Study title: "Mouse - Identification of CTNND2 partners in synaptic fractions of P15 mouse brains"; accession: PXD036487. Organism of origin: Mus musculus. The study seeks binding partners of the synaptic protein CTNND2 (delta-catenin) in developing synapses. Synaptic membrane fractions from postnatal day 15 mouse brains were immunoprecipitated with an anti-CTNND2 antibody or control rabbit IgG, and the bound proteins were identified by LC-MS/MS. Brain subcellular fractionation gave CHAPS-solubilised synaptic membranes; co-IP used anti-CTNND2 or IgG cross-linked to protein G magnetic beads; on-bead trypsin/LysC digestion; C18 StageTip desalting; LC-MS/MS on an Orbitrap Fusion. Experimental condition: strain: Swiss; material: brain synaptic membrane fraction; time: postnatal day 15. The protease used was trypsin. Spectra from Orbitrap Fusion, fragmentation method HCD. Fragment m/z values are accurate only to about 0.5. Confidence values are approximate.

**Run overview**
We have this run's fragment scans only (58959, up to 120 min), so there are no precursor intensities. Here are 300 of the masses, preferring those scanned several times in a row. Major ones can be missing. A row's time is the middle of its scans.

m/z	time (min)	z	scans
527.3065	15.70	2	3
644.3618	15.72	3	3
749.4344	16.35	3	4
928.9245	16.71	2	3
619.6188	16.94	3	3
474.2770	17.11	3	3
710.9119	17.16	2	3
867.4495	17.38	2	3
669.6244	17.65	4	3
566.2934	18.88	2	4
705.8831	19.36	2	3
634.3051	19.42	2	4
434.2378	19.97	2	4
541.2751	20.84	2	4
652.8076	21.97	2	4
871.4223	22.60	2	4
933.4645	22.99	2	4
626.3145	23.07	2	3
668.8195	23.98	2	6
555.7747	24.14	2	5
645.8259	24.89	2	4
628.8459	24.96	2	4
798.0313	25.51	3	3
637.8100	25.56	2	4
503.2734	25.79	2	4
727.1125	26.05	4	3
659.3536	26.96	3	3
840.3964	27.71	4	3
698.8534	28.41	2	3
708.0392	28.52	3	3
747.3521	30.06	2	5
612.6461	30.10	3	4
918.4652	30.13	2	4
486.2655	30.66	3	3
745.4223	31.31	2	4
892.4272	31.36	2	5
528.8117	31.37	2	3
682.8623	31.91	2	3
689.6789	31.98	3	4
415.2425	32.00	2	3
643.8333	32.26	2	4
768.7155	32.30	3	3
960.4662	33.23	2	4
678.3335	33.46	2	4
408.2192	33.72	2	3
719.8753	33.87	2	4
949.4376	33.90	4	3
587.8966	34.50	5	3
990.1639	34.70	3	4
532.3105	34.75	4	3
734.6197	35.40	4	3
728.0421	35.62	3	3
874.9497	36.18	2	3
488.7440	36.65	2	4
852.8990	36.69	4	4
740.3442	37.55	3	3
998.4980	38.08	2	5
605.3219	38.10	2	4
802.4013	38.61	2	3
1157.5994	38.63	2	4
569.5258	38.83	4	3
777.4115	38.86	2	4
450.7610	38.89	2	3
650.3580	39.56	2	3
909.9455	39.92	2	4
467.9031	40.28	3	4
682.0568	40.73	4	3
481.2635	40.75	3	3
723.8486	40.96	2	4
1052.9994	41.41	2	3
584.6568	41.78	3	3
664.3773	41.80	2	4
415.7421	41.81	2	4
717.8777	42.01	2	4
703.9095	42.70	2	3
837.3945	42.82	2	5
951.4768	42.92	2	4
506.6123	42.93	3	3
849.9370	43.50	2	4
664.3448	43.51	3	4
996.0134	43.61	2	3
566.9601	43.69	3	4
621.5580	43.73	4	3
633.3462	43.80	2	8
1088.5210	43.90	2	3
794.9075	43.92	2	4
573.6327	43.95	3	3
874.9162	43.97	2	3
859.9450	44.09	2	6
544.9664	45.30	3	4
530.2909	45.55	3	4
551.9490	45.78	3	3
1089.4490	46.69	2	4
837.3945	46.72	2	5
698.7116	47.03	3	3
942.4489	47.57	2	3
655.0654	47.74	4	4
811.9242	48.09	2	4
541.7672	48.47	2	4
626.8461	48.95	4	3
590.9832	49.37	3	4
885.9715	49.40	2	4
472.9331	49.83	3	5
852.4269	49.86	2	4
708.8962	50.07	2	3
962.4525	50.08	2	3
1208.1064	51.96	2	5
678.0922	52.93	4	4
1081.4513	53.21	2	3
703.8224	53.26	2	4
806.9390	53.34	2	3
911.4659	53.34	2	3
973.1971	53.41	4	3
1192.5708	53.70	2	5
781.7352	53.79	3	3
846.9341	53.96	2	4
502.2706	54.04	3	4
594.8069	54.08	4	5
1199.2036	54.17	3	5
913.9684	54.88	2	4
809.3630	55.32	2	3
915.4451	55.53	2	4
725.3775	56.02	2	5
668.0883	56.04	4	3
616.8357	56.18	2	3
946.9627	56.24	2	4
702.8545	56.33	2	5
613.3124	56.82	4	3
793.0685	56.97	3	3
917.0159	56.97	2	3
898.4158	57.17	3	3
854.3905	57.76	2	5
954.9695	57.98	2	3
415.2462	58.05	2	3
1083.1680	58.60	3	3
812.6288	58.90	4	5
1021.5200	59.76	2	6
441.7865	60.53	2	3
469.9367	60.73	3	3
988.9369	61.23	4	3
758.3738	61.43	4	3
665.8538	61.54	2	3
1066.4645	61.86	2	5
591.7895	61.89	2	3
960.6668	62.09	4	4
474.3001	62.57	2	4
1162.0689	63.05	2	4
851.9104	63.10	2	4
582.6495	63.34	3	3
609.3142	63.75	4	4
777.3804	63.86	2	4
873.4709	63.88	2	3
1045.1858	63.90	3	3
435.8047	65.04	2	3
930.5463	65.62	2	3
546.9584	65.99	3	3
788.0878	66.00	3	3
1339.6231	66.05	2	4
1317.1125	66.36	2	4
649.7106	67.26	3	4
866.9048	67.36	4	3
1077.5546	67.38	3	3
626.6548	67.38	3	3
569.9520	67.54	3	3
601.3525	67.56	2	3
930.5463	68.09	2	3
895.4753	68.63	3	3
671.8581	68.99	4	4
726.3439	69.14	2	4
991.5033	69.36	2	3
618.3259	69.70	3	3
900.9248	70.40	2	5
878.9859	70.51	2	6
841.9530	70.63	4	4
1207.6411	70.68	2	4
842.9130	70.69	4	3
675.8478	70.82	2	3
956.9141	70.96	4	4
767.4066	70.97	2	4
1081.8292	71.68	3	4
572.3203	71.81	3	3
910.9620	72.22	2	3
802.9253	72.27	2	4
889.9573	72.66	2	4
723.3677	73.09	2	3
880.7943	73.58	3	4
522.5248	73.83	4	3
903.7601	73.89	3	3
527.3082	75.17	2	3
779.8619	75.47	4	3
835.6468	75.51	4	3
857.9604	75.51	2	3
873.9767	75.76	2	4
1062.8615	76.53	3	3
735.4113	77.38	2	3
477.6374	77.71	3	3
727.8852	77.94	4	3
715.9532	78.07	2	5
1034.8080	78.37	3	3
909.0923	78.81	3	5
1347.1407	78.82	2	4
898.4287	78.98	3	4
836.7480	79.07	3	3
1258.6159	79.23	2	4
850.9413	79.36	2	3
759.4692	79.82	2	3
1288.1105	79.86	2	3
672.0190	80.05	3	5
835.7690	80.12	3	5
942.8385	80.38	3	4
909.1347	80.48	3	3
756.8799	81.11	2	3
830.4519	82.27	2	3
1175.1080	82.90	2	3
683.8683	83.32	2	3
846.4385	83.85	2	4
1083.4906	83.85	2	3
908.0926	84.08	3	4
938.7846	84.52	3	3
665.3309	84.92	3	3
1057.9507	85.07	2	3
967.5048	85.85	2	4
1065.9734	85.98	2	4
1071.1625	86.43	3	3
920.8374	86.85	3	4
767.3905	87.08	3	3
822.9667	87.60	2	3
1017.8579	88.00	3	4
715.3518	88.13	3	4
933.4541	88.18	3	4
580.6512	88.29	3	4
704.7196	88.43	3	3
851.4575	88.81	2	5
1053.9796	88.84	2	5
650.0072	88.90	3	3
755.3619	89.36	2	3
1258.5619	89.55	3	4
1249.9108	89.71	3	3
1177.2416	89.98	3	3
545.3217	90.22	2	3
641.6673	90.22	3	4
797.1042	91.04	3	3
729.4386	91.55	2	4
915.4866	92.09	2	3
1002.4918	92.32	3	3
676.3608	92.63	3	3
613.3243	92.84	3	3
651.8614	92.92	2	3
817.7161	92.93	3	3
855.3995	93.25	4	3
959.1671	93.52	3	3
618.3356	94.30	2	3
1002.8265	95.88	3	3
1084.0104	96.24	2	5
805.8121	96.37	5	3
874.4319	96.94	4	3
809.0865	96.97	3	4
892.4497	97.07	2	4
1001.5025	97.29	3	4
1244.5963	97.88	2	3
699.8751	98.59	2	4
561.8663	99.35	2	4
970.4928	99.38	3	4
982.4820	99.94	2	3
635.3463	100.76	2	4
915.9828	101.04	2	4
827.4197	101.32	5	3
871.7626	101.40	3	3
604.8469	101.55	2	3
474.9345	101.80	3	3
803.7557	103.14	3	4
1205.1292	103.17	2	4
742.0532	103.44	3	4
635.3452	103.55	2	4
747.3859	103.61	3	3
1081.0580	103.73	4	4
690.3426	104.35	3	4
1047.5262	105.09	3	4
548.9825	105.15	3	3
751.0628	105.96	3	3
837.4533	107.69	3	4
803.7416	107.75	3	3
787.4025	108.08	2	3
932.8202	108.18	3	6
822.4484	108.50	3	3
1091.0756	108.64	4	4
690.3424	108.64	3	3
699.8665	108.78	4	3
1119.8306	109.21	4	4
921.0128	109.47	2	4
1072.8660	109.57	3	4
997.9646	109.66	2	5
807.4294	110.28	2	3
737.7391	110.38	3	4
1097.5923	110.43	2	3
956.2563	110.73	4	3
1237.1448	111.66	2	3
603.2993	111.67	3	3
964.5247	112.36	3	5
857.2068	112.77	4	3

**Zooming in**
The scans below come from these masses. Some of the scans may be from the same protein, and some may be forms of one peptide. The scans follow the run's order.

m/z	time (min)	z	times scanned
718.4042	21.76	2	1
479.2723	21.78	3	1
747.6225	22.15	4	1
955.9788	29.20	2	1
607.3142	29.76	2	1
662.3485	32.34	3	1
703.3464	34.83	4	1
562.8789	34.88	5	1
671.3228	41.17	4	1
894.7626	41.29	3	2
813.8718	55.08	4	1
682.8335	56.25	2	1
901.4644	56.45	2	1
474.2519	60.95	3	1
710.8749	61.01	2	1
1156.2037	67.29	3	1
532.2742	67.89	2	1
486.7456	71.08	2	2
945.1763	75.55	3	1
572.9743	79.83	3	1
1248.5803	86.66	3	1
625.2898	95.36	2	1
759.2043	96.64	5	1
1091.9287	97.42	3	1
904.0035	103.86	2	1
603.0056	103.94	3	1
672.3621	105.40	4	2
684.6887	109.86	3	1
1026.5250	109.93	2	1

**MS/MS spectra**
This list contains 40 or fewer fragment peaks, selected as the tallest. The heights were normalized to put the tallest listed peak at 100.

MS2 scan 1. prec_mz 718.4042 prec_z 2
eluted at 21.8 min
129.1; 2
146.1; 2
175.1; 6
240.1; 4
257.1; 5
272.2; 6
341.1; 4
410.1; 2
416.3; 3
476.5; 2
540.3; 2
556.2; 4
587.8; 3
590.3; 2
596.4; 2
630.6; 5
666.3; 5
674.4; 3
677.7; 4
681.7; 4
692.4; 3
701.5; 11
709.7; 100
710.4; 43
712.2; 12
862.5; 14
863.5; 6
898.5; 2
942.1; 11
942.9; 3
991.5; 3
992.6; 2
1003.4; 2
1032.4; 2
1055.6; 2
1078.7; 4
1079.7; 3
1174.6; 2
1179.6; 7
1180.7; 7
Annotation:
y1: 175.1
y3: 416.3
y5: 666.3
y7: 862.5
y8: 991.5
y9: 1078.7
y10: 1179.6
y10++: 590.3
b2: 257.1
b2-NH3: 240.1
b3-NH3: 341.1
b5-H2O: 556.2
b9-NH3: 1003.4
prec-H2O++: 709.7
prec-NH3++: 710.4
y7 isotope: 863.5
y9 isotope: 1079.7
y10 isotope: 1180.7
Peptide: QQTSEPVHILKR
Confidence in the match: almost certain, 99%
Competing matches: none found
From: E3 ubiquitin-protein ligase MYCBP2 (Mycbp2, Q7TPH6)

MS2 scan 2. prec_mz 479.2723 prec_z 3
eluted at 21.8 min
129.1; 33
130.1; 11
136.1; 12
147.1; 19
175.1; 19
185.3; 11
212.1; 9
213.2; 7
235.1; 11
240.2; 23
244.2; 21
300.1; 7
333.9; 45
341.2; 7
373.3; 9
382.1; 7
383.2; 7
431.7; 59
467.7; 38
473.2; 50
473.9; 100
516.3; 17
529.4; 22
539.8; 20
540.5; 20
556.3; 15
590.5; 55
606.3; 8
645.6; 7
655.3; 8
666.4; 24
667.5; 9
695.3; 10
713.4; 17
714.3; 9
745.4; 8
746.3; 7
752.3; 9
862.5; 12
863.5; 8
Same neutral mass as scan 1, at another charge and at about the same time. Shared peaks include scan 1's y1, y5, y7 and y10++.
Annotation:
y1: 175.1
y4: 529.4
y5: 666.4
y5++: 333.9
y7: 862.5
y7++: 431.7
y9++: 539.8
y10++: 590.5
b2++: 129.1
y11-H2O++: 645.6
b2-NH3: 240.2
b3-NH3: 341.2
b5-H2O: 556.3
b7-H2O: 752.3
prec-H2O+++: 473.2
y5 isotope: 667.5
y7 isotope: 863.5
Peptide: QQTSEPVHILKR
Confidence in the match: almost certain, 99%
Competing matches: none found
From: E3 ubiquitin-protein ligase MYCBP2 (Mycbp2, Q7TPH6)

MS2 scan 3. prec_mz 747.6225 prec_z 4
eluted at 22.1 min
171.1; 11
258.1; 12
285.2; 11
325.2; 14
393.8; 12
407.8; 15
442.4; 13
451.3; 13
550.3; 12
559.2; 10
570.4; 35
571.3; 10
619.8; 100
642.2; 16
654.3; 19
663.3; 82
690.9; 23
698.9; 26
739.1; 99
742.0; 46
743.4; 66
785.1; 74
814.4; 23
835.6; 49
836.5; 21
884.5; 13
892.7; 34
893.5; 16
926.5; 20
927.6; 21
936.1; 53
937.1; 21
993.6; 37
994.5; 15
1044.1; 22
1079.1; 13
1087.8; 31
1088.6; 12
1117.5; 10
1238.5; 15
Annotation:
y14++: 785.1
y15++: 835.6
y16++: 892.7
y17++: 936.1
y18++: 993.6
y19++: 1044.1
y20++: 1087.8
b2: 285.2
b5: 570.4
b7: 814.4
b7++: 407.8
b8++: 451.3
b10++: 559.2
b8-NH3: 884.5
b10 or b21++: 1117.5
prec-H2O++++: 743.4
b5 isotope: 571.3
Peptide: QRPTSPFSTDSNTSAAQNQSQRPRPTK
Confidence in the match: highly likely, 90%
Competing matches: none found
From: Roundabout homolog 2 (Robo2, Q7TPD3)

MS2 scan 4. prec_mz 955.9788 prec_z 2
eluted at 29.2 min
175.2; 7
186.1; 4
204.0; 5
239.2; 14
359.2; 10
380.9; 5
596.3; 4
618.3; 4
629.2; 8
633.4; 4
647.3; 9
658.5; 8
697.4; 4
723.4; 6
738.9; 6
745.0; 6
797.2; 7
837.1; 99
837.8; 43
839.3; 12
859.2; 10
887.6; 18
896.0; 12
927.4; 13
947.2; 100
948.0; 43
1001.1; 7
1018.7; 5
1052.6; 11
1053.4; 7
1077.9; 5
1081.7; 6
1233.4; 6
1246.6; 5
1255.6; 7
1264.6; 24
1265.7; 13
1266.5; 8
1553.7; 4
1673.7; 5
Annotation:
y1: 175.2
y3: 359.2
y9: 1052.6
y11: 1264.6
y13++: 745.0
y15++: 837.1
y16++: 887.6
b2: 239.2
b6: 647.3
b8: 859.2
y6-H2O: 697.4
y11-H2O: 1246.6
b6-H2O: 629.2
prec-H2O++: 947.2
y11 isotope: 1265.7
Peptide: HTPSSHPDHSLLQDALR
Confidence in the match: highly likely, 90%
Competing matches: none found
From: Breakpoint cluster region protein (Bcr, Q6PAJ1)

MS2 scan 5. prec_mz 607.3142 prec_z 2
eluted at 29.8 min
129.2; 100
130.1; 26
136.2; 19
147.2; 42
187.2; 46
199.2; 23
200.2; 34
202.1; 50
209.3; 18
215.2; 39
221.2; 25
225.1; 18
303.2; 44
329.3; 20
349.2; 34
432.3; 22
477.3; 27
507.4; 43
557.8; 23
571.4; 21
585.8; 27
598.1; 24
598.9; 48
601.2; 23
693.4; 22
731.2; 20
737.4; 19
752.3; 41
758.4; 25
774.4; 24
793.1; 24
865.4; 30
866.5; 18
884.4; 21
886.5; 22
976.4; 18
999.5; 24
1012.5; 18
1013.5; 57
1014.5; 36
Annotation:
y1: 147.2
y5: 477.3
y6++: 303.2
y7: 752.3
y8: 865.4
y9: 1012.5
b2: 202.1
b3: 349.2
b6: 737.4
y1-H2O: 129.2
y8 isotope: 866.5
Peptide: SNFLFKGDGTK
Confidence in the match: almost certain, 99%
Competing matches: none found
From: E3 ubiquitin-protein ligase MYCBP2 (Mycbp2, Q7TPH6)

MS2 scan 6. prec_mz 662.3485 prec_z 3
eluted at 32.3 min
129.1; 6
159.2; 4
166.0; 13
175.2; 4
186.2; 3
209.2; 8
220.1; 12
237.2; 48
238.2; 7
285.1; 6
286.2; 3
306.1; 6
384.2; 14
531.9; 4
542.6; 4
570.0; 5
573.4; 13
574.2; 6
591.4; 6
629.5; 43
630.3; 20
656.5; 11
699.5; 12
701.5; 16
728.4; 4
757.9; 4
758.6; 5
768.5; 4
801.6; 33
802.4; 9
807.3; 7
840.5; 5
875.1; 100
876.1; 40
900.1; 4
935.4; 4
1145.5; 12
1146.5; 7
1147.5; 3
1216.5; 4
Annotation:
y1: 175.2
y2: 306.1
y6: 807.3
y7: 935.4
y9: 1145.5
y9++: 573.4
y10: 1216.5
y12++: 701.5
y13++: 757.9
y14++: 801.6
y15++: 875.1
y16+++: 629.5
b2: 237.2
b3: 384.2
b2-NH3: 220.1
a2: 209.2
prec-H2O+++: 656.5
y9 isotope: 1146.5
Peptide: VHFSIGKAPLKDEQEMR
Confidence in the match: almost certain, 99%
Competing matches: none found
From: E3 ubiquitin-protein ligase MYCBP2 (Mycbp2, Q7TPH6)

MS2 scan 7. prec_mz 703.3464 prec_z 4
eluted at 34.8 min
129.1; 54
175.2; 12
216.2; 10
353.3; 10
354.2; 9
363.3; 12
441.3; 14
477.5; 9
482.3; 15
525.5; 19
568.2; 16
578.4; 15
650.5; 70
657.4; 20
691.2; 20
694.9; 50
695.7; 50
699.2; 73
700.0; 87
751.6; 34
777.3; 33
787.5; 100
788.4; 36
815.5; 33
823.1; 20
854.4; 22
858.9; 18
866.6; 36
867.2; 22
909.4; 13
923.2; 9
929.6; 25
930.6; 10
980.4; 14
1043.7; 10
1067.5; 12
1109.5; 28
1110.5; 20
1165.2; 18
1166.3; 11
Annotation:
y1: 175.2
y3: 441.3
y4: 578.4
y5++: 363.3
y6: 854.4
y7++: 477.5
y8: 1067.5
y12++: 787.5
y12+++: 525.5
y13+++: 568.2
y20++: 1165.2
b5: 482.3
b10: 909.4
b11: 980.4
b12: 1109.5
b16++: 823.1
b18++: 929.6
b20++: 1043.7
y20+++ or b9-NH3: 777.3
prec-H2O++++: 699.2
b12 isotope: 1110.5
Peptide: KGPAQPGSADAEKPFYVNVEFHHER
Confidence in the match: almost certain, 99%
Competing matches: none found
From: Breakpoint cluster region protein (Bcr, Q6PAJ1)

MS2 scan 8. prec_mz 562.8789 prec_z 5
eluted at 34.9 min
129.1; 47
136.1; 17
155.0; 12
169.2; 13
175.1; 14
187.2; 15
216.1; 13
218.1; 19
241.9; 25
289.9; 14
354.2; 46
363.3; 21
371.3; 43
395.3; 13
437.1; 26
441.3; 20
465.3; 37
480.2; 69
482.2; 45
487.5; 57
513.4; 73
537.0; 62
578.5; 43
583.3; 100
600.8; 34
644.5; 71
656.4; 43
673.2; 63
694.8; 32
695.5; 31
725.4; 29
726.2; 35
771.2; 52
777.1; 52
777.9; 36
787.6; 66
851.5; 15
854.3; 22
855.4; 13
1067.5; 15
The same neutral mass as scan 7, in a different charge state and at about the same time. Shared peaks include that scan's b5, y1, y3, y4, y5++, y6, y8 and y12++.
Annotation:
y1: 175.1
y3: 441.3
y4: 578.5
y4++: 289.9
y5: 725.4
y5++: 363.3
y6: 854.3
y8: 1067.5
y12++: 787.6
y13++: 851.5
y16+++: 673.2
y20+++: 777.1
b4: 354.2
b5: 482.2
b5++: 241.9
b2-NH3: 169.2
Y immonium: 136.1
y6 isotope: 855.4
Peptide: KGPAQPGSADAEKPFYVNVEFHHER
Confidence in the match: almost certain, 99%
Competing matches: none found
From: Breakpoint cluster region protein (Bcr, Q6PAJ1)

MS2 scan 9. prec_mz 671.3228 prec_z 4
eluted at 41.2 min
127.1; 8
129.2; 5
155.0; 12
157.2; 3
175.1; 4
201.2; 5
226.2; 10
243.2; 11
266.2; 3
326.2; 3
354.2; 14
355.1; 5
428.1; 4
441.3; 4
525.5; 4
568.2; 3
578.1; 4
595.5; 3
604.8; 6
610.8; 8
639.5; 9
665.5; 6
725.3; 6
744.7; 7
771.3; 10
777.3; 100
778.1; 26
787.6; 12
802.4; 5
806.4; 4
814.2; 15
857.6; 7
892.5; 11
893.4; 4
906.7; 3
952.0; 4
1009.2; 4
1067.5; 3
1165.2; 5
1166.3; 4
Relative to scan 7, the neutral mass is about 128.09 Da lighter. Shared peaks include that scan's y1, y3, y8, y12++ and y20++. Moved by the same mass: that scan's b5 to 354.2 (b4 here).
Annotation:
y1: 175.1
y3: 441.3
y5: 725.3
y8: 1067.5
y10++: 665.5
y12++: 787.6
y16++: 1009.2
y20++: 1165.2
y20+++: 777.3
b2: 155.0
b3: 226.2
b4: 354.2
a2: 127.1
y20-H2O+++ or y20-NH3+++: 771.3
b4 isotope: 355.1
Peptide: GPAQPGSADAEKPFYVNVEFHHER
Confidence in the match: almost certain, 99%
Competing matches: none found
From: Breakpoint cluster region protein (Bcr, Q6PAJ1)

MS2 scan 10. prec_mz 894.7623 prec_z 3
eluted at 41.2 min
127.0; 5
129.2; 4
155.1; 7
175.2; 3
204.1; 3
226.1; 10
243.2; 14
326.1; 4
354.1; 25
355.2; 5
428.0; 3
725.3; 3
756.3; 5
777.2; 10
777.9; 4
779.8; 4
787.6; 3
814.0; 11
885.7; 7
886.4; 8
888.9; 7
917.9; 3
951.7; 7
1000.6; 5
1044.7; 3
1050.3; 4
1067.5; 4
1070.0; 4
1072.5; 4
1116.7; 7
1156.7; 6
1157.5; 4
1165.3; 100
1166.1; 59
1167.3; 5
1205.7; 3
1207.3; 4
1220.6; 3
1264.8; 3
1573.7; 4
Same neutral mass as scan 9, in a different charge state and at about the same time. Shared peaks include scan 9's b3, b4, y1, y5, y8, y12++, y20++ and y20+++.
Annotation:
y1: 175.2
y5: 725.3
y8: 1067.5
y12: 1573.7
y12++: 787.6
y15++: 951.7
y19++: 1116.7
y20++: 1165.3
y20+++: 777.2
y22++: 1264.8
b2: 155.1
b3: 226.1
b4: 354.1
a2: 127.0
a4: 326.1
y21-H2O+++ or y21-NH3+++: 814.0
prec-H2O+++: 888.9
b4 isotope: 355.2
Peptide: GPAQPGSADAEKPFYVNVEFHHER
Confidence in the match: almost certain, 99%
Competing matches: none found
From: Breakpoint cluster region protein (Bcr, Q6PAJ1)

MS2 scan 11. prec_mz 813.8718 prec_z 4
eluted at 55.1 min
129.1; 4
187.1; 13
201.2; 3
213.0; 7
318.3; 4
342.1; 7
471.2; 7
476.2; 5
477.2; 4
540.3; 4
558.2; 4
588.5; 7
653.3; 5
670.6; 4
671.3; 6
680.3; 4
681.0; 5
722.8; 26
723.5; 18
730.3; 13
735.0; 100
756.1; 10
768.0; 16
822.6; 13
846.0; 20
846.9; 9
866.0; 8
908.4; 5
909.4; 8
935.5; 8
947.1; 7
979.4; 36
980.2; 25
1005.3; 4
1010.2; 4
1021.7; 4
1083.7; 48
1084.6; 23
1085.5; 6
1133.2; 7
Annotation:
y7: 653.3
y13++: 588.5
y15++: 680.3
y18++: 846.0
y22++: 1083.7
y22+++: 722.8
y23++: 1133.2
y23+++: 756.1
y25+++: 822.6
y29+++: 979.4
b2: 187.1
y1-H2O: 129.1
y8-NH3: 723.5
Peptide: EGMPDEESLVPYSKPSFPSPGGHSSSGTSSSK
Confidence in the match: highly likely, 90%
Competing matches: none found
From: a variant or close relative of Roundabout homolog 2 (Robo2, Q7TPD3)

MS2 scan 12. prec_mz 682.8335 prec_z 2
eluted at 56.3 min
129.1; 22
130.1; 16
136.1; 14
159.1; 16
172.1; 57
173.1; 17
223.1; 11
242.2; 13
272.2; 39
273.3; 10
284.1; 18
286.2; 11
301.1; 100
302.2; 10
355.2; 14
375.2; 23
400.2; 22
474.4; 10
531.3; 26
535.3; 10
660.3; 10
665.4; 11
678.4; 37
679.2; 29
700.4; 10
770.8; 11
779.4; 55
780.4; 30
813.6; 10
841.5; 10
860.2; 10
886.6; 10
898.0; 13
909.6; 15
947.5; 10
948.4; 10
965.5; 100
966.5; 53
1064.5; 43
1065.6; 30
Annotation:
y3: 375.2
y5: 531.3
y6: 678.4
y7: 779.4
y8: 965.5
y9: 1064.5
b2: 172.1
b3: 301.1
b4: 400.2
y1-H2O: 129.1
y8-H2O: 947.5
b3-NH3: 284.1
y4 or y8-H2O++: 474.4
W immonium: 159.1
y7 isotope: 780.4
y8 isotope: 966.5
y9 isotope: 1065.6
Peptide: NGEVWTFGVNNK
Confidence in the match: almost certain, 99%
Competing matches: none found
From: E3 ubiquitin-protein ligase MYCBP2 (Mycbp2, Q7TPH6)

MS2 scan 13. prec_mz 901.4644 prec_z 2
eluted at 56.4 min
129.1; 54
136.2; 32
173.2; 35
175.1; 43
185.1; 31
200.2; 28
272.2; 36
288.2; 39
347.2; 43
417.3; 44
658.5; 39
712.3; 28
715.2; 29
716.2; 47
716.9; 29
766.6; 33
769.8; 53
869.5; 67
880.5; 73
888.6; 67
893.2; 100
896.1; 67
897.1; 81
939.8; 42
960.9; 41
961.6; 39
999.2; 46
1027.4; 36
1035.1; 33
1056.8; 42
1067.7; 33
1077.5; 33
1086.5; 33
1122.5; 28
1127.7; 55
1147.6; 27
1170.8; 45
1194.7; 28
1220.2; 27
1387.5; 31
Annotation: -
Peptide: no confident match

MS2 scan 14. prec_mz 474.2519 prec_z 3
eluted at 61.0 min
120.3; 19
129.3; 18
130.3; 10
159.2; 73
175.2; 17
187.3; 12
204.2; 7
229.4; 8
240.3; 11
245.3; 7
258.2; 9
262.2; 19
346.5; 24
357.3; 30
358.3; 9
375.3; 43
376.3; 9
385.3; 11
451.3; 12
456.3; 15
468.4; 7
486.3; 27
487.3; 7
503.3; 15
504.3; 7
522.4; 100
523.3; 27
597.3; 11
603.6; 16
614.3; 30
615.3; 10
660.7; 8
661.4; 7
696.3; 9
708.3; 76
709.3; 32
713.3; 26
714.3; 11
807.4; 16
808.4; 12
Annotation:
y1: 175.2
y2: 262.2
y3: 375.3
y4: 522.4
y5: 708.3
y6: 807.4
b2: 258.2
b4: 486.3
b5: 614.3
b6: 713.3
y2-NH3: 245.3
b2-H2O: 240.3
b6++ or y3-H2O: 357.3
W immonium: 159.2
y3 isotope: 376.3
b4 isotope: 487.3
y4 isotope: 523.3
b5 isotope: 615.3
y5 isotope: 709.3
b6 isotope: 714.3
Peptide: KEPMQVWFLSR
Confidence in the match: almost certain, 99%
Competing matches: none found
From: Guanylate cyclase soluble subunit beta-1 (Gucy1b1, O54865)

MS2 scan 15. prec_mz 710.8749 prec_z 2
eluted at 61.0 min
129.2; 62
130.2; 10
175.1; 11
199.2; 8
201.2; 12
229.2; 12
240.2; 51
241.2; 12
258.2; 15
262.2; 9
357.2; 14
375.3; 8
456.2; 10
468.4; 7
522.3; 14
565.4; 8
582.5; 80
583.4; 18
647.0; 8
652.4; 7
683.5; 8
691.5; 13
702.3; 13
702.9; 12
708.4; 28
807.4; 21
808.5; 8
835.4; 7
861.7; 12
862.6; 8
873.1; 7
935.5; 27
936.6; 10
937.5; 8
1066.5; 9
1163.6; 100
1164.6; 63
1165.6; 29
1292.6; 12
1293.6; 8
Same neutral mass as scan 14, at another charge and at about the same time. Recurring here: that scan's b2, y1, y2, y3, y4, y5 and y6.
Annotation:
y1: 175.1
y2: 262.2
y3: 375.3
y4: 522.3
y5: 708.4
y6: 807.4
y7: 935.5
y8: 1066.5
y9: 1163.6
y9++: 582.5
y10: 1292.6
y10++: 647.0
b2: 258.2
b2-H2O: 240.2
y3-H2O or b6++: 357.2
y6 isotope: 808.5
y7 isotope: 936.6
y9 isotope: 1164.6
y10 isotope: 1293.6
Peptide: KEPMQVWFLSR
Confidence in the match: almost certain, 99%
Competing matches: none found
From: Guanylate cyclase soluble subunit beta-1 (Gucy1b1, O54865)

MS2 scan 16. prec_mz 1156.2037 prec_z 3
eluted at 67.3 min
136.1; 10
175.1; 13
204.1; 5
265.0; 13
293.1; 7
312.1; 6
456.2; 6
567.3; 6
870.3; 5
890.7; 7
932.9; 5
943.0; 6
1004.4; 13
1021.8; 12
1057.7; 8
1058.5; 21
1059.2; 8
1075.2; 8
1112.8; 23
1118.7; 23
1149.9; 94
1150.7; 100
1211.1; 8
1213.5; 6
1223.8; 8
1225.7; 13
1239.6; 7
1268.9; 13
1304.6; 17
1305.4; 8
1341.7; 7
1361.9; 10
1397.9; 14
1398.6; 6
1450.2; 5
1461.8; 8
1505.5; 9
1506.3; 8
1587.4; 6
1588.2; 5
Annotation:
y1: 175.1
y2: 312.1
y12: 1398.6
y21++: 1225.7
y22++: 1268.9
y23++: 1304.6
y24++: 1361.9
y25++: 1397.9
y27++: 1505.5
y27+++: 1004.4
y28++: 1587.4
y28+++: 1058.5
b2: 293.1
b3: 456.2
b19-H2O++: 1075.2
a2: 265.0
prec-H2O+++: 1149.9
Y immonium: 136.1
Peptide: EYYSEADASHCIQQILESVNHCHLNGIVHR isolated at M+1
Confidence in the match: highly likely, 85%
Competing matches: none found
From: Calcium/calmodulin-dependent protein kinase type II subunit delta (Camk2d, Q6PHZ2)

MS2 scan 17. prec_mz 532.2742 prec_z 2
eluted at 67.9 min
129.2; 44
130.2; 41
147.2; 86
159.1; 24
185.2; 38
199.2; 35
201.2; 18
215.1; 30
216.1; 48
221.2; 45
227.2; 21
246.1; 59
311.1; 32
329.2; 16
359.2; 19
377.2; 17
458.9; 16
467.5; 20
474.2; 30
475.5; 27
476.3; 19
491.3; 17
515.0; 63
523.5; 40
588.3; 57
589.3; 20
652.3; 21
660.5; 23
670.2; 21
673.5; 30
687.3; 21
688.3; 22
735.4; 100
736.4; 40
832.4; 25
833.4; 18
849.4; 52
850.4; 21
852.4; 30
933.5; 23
Annotation:
y1: 147.2
y2: 246.1
y3: 359.2
y4: 474.2
y5: 588.3
y6: 735.4
y7: 849.4
b2: 215.1
b3: 329.2
y7-NH3: 832.4
y8-NH3: 933.5
b3-H2O: 311.1
b6-H2O: 687.3
prec-H2O++: 523.5
y5 isotope: 589.3
y6 isotope: 736.4
y7 isotope: 850.4
Peptide: [+42.0106]-ATNFNDIVK
Confidence in the match: almost certain, 99%
Competing matches: none found
From: Docking protein 4 (Dok4, Q99KE3)

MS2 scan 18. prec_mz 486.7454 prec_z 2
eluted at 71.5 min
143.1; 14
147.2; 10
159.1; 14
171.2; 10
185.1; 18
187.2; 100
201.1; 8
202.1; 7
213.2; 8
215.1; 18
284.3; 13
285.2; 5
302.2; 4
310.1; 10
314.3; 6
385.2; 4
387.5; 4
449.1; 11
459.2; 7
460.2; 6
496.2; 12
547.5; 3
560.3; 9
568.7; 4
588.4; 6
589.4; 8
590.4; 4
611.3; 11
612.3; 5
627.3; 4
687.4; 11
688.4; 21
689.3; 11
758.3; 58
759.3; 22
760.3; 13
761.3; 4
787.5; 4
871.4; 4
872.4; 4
Annotation:
y1: 147.2
y2: 310.1
y3: 496.2
y4: 611.3
y5: 758.3
y6: 871.4
b2: 215.1
b4-H2O: 459.2
a2: 187.2
W immonium: 159.1
y4 isotope: 612.3
y5 isotope: 759.3
Peptide: TLFDWYK
Confidence in the match: almost certain, 99%
Competing matches: none found
From: Protein furry homolog (Fry, E9Q8I9)

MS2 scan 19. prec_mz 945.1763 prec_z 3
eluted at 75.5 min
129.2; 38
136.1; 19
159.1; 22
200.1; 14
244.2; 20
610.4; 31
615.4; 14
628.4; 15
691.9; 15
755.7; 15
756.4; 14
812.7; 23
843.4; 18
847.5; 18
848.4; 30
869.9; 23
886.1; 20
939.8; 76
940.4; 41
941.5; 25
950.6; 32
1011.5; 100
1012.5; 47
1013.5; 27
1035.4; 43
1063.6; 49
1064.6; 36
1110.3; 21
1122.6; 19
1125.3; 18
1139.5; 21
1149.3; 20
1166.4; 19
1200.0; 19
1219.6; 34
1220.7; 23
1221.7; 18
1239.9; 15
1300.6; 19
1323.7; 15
Annotation:
y6: 615.4
y8: 843.4
y10: 1011.5
y11: 1139.5
y16++: 886.1
y22++: 1239.9
b9: 950.6
b10: 1063.6
b12: 1323.7
b13++: 755.7
b14++: 812.7
b20++: 1110.3
b24++: 1300.6
y1-H2O: 129.2
y11-NH3: 1122.6
b15++ or b23+++: 848.4
Y immonium: 136.1
W immonium: 159.1
y10 isotope: 1012.5
b10 isotope: 1064.6
Peptide: GQLGRPILDIPYWNAKPAPMPNIGSK
Confidence in the match: highly likely, 90%
Competing matches: none found
From: E3 ubiquitin-protein ligase MYCBP2 (Mycbp2, Q7TPH6)

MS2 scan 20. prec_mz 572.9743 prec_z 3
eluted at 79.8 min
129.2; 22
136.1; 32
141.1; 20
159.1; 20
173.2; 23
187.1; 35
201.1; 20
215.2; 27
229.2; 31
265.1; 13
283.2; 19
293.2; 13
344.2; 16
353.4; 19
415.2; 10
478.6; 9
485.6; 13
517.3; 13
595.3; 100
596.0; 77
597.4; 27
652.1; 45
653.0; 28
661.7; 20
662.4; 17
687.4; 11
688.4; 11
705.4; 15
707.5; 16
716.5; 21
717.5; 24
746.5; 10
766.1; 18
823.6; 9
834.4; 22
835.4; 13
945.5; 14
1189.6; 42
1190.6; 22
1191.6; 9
Annotation:
y6: 687.4
y6++: 344.2
y8: 945.5
y10: 1189.6
y10++: 595.3
y11++: 652.1
y12++: 716.5
y13++: 766.1
y14++: 823.6
b2: 187.1
b4: 415.2
y1-H2O: 129.2
y2-NH3: 201.1
y12-H2O++: 707.5
a2: 159.1
y10 isotope: 1190.6
Peptide: ADVEIPFEEVLEKAK
Confidence in the match: almost certain, 99%
Competing matches: none found
From: Wolframin (Wfs1, P56695)

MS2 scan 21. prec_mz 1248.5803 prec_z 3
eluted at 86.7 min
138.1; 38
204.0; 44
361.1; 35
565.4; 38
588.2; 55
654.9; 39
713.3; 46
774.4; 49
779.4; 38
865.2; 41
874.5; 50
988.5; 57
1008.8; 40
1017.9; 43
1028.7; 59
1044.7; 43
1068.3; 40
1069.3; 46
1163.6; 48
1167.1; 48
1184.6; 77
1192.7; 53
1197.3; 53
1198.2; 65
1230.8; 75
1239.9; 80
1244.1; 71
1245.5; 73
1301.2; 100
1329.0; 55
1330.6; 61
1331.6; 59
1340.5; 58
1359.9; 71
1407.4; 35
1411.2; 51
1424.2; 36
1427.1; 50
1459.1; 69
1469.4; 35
Annotation: -
Peptide: unknown

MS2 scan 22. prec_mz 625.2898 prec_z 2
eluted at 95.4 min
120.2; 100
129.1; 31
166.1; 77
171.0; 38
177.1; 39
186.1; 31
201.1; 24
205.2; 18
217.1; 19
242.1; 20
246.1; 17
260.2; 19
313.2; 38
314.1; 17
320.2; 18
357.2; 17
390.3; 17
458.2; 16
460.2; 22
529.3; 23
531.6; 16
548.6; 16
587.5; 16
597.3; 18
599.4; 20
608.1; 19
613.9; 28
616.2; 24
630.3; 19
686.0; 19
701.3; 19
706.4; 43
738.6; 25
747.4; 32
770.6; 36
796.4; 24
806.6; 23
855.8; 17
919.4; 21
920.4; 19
Annotation:
y1: 166.1
y5: 616.2
b3: 242.1
b5: 460.2
b6-H2O: 529.3
y2 or b4: 313.2
b10-H2O or y8-H2O: 919.4
F immonium: 120.2
Peptide: LAGAFSSDTSFF
Confidence in the match: more likely than not, 80%
Competing matches: none found
From: Rab3 GTPase-activating protein catalytic subunit (Rab3gap1, Q80UJ7), if the peptide is right

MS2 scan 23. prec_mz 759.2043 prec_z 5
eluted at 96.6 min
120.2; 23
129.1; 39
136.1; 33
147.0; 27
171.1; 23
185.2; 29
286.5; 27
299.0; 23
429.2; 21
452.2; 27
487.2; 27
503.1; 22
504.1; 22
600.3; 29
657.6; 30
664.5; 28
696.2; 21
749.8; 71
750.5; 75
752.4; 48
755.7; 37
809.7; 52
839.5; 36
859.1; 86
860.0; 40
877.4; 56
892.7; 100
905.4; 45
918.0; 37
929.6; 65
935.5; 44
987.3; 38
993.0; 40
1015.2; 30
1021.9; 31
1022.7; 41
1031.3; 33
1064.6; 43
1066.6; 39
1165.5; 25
Annotation:
y1: 147.0
y4: 452.2
y10: 1066.6
y11: 1165.5
y14++: 752.4
y23+++: 859.1
y24+++: 892.7
y25+++: 935.5
y27+++: 993.0
y28+++: 1021.9
y30+++: 1064.6
b4: 487.2
b5: 600.3
b6: 657.6
b10: 987.3
b19++: 1031.3
y1-H2O: 129.1
F immonium: 120.2
Peptide: KATWIGASGDQTFLRIDEALINSHVLATSEIFASK isolated at M+2
Confidence in the match: highly likely, 90%
Competing matches: none found
From: E3 ubiquitin-protein ligase MYCBP2 (Mycbp2, Q7TPH6)

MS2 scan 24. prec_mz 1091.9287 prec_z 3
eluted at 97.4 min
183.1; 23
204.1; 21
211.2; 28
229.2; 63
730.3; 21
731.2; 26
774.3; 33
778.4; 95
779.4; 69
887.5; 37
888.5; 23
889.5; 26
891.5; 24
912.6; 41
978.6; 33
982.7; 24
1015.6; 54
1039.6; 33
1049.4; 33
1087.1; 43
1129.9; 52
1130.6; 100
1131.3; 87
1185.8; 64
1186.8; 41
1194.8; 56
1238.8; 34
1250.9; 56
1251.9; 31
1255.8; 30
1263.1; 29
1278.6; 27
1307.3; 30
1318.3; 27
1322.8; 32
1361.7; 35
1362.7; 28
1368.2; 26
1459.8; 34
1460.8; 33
Annotation:
y7: 778.4
y9: 978.6
y10: 1049.4
y14: 1459.8
y14++: 730.3
y21++: 1130.6
y23++: 1250.9
b7: 774.3
b8: 887.5
b9: 1015.6
b8 isotope: 888.5
y14 isotope: 1460.8
Peptide: LFADAQQLQPLQVYQAPLSLATVPHQALGR
Confidence in the match: highly likely, 90%
Competing matches: none found
From: Histone deacetylase 5 (Hdac5, Q9Z2V6)

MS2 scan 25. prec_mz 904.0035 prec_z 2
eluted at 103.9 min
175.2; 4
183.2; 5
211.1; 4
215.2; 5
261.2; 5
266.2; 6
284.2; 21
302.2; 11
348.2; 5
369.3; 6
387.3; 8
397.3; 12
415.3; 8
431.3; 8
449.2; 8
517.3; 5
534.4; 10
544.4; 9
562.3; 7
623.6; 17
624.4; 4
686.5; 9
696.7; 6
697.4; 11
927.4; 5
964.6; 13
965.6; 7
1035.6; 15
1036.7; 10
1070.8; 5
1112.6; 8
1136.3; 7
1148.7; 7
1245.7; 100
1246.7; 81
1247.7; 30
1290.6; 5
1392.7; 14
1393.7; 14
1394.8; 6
Annotation:
y1: 175.2
y6: 686.5
y8: 964.6
y9: 1035.6
y10: 1148.7
y11: 1245.7
y11++: 623.6
y12: 1392.7
b2: 215.2
b3: 302.2
b4: 415.3
b5: 562.3
b3-H2O: 284.2
b4-H2O: 397.3
b5-H2O: 544.4
b12-NH3: 1290.6
a4: 387.3
a5: 534.4
y8 isotope: 965.6
y9 isotope: 1036.7
y11 isotope: 1246.7
y12 isotope: 1393.7
Peptide: LTSLFPIAYDGEVLLR
Confidence in the match: almost certain, 99%
Competing matches: none found
From: E3 ubiquitin-protein ligase MYCBP2 (Mycbp2, Q7TPH6)

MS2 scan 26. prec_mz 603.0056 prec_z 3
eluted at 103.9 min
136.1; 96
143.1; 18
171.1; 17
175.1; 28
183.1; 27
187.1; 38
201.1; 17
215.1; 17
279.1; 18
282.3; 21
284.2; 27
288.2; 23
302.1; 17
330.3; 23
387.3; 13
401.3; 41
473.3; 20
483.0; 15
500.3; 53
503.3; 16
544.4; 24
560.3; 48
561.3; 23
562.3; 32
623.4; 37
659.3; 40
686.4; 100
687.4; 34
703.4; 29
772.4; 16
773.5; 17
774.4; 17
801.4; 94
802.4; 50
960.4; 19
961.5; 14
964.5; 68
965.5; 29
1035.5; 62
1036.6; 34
Same neutral mass as scan 25, in a different charge state and at about the same time. Recurring here: that scan's b2, b3, b5, y1, y6, y8, y9 and y11++.
Annotation:
y1: 175.1
y2: 288.2
y3: 401.3
y3++: 201.1
y4: 500.3
y6: 686.4
y7: 801.4
y8: 964.5
y8++: 483.0
y9: 1035.5
y11++: 623.4
b2: 215.1
b3: 302.1
b5: 562.3
b6: 659.3
b6++: 330.3
b7: 772.4
b3-H2O: 284.2
a2: 187.1
Y immonium: 136.1
y6 isotope: 687.4
y7 isotope: 802.4
y8 isotope: 965.5
y9 isotope: 1036.6
Peptide: LTSLFPIAYDGEVLLR
Confidence in the match: almost certain, 99%
Competing matches: none found
From: E3 ubiquitin-protein ligase MYCBP2 (Mycbp2, Q7TPH6)

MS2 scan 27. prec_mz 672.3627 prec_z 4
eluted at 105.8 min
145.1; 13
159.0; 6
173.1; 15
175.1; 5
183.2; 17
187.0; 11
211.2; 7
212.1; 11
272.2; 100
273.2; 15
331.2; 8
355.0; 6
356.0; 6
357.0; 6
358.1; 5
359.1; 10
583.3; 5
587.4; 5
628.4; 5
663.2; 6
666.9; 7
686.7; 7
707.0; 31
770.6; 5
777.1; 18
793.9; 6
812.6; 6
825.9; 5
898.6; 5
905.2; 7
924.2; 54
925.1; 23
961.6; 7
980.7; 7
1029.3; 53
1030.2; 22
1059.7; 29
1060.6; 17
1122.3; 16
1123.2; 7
Annotation:
y1: 175.1
y2: 272.2
y18++: 1059.7
y18+++: 707.0
y20+++: 777.1
b2: 173.1
b4: 359.1
b3-H2O: 212.1
a2: 145.1
a4: 331.2
W immonium: 159.0
Peptide: ATGEPLPVISWLKEGFTFLGRDPR
Confidence in the match: highly likely, 90%
Competing matches: none found
From: Roundabout homolog 2 (Robo2, Q7TPD3)

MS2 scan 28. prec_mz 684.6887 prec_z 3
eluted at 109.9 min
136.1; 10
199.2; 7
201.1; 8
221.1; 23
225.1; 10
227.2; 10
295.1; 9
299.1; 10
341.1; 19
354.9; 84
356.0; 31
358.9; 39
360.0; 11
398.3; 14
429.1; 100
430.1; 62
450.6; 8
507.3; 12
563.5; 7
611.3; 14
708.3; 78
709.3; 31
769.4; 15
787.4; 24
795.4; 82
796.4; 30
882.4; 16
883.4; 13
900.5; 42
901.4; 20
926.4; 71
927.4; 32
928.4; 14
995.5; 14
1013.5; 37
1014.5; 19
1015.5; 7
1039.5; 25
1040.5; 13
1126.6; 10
Annotation:
y5: 611.3
y6: 708.3
y6++: 354.9
y7: 795.4
y7++: 398.3
y8: 926.4
y9: 1039.5
b2: 201.1
b7: 787.4
b8: 900.5
b9: 1013.5
b9++: 507.3
b10: 1126.6
b7-H2O: 769.4
b8-H2O: 882.4
b9-H2O: 995.5
y6 isotope: 709.3
y7 isotope: 796.4
b8 isotope: 901.4
y8 isotope: 927.4
b9 isotope: 1014.5
y9 isotope: 1040.5
Peptide: LSEQESLLLLMSPSMAFR
Confidence in the match: highly likely, 90%
Competing matches: none found
From: Breakpoint cluster region protein (Bcr, Q6PAJ1)

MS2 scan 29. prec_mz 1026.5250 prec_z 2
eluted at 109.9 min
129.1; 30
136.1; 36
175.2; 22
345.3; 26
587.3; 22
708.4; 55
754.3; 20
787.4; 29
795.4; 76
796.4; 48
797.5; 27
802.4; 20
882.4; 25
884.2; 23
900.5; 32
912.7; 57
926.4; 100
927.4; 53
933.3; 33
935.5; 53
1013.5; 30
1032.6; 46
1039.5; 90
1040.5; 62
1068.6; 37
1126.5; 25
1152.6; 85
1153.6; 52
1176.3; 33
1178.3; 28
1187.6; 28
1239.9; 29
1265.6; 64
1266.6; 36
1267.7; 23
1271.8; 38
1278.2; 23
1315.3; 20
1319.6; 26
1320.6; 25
The same neutral mass as scan 28, in a different charge state and at about the same time. The peaks in common include scan 28's b7, b8, b9, b10, y6, y7, y8 and y9.
Annotation:
y1: 175.2
y6: 708.4
y7: 795.4
y8: 926.4
y9: 1039.5
y10: 1152.6
y11: 1265.6
b5: 587.3
b7: 787.4
b8: 900.5
b9: 1013.5
b10: 1126.5
b8-H2O: 882.4
y7 isotope: 796.4
y8 isotope: 927.4
y9 isotope: 1040.5
y10 isotope: 1153.6
y11 isotope: 1266.6
Peptide: LSEQESLLLLMSPSMAFR
Confidence in the match: almost certain, 99%
Competing matches: none found
From: Breakpoint cluster region protein (Bcr, Q6PAJ1)

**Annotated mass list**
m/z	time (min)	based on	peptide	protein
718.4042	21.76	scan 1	QQTSEPVHILKR	Mycbp2
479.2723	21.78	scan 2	QQTSEPVHILKR	Mycbp2
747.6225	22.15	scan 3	QRPTSPFSTDSNTSAAQNQSQRPRPTK	Robo2
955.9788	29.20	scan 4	HTPSSHPDHSLLQDALR	Bcr
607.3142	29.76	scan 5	SNFLFKGDGTK	Mycbp2
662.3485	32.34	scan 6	VHFSIGKAPLKDEQEMR	Mycbp2
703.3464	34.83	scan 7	KGPAQPGSADAEKPFYVNVEFHHER	Bcr
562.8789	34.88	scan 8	KGPAQPGSADAEKPFYVNVEFHHER	Bcr
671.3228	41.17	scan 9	GPAQPGSADAEKPFYVNVEFHHER	Bcr
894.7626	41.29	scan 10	GPAQPGSADAEKPFYVNVEFHHER	Bcr
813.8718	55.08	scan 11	EGMPDEESLVPYSKPSFPSPGGHSSSGTSSSK	a variant or close relative of Robo2
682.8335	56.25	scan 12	NGEVWTFGVNNK	Mycbp2
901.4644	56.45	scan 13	not assigned	-
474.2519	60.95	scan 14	KEPMQVWFLSR	Gucy1b1
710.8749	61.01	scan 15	KEPMQVWFLSR	Gucy1b1
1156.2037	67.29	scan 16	EYYSEADASHCIQQILESVNHCHLNGIVHR isolated at M+1	Camk2d
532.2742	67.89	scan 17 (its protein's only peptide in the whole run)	[+42.0106]-ATNFNDIVK	Dok4 (rests on one peptide)
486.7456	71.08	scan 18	TLFDWYK	Fry
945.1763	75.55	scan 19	GQLGRPILDIPYWNAKPAPMPNIGSK	Mycbp2
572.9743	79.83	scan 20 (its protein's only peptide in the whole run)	ADVEIPFEEVLEKAK	Wfs1 (rests on one peptide)
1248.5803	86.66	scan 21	not assigned	-
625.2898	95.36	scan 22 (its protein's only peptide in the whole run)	LAGAFSSDTSFF (uncertain)	Rab3gap1, if the peptide is right (rests on one peptide)
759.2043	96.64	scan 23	KATWIGASGDQTFLRIDEALINSHVLATSEIFASK isolated at M+2	Mycbp2
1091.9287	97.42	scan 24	LFADAQQLQPLQVYQAPLSLATVPHQALGR	Hdac5
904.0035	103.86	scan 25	LTSLFPIAYDGEVLLR	Mycbp2
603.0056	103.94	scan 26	LTSLFPIAYDGEVLLR	Mycbp2
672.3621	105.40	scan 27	ATGEPLPVISWLKEGFTFLGRDPR	Robo2
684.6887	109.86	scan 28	LSEQESLLLLMSPSMAFR	Bcr
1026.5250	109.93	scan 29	LSEQESLLLLMSPSMAFR	Bcr

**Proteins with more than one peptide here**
- Scans 1, 2, 5, 6, 12, 19, 23, 25 and 26: 7 peptides of E3 ubiquitin-protein ligase MYCBP2 (Mycbp2, Q7TPH6). These scans cover residues 699-710, 1021-1046, 1050-1084, 1398-1409, 1599-1614, 3039-3055 and 3076-3086 of its 4749 residues.
- Scans 3, 11 and 27: 3 peptides of Roundabout homolog 2 (Robo2, Q7TPD3) or of its close relatives.
- Scans 4, 7, 8, 9, 10, 28 and 29: 4 peptides of Breakpoint cluster region protein (Bcr, Q6PAJ1). These scans cover residues 163-187, 662-678 and 817-834 of its 1270 residues.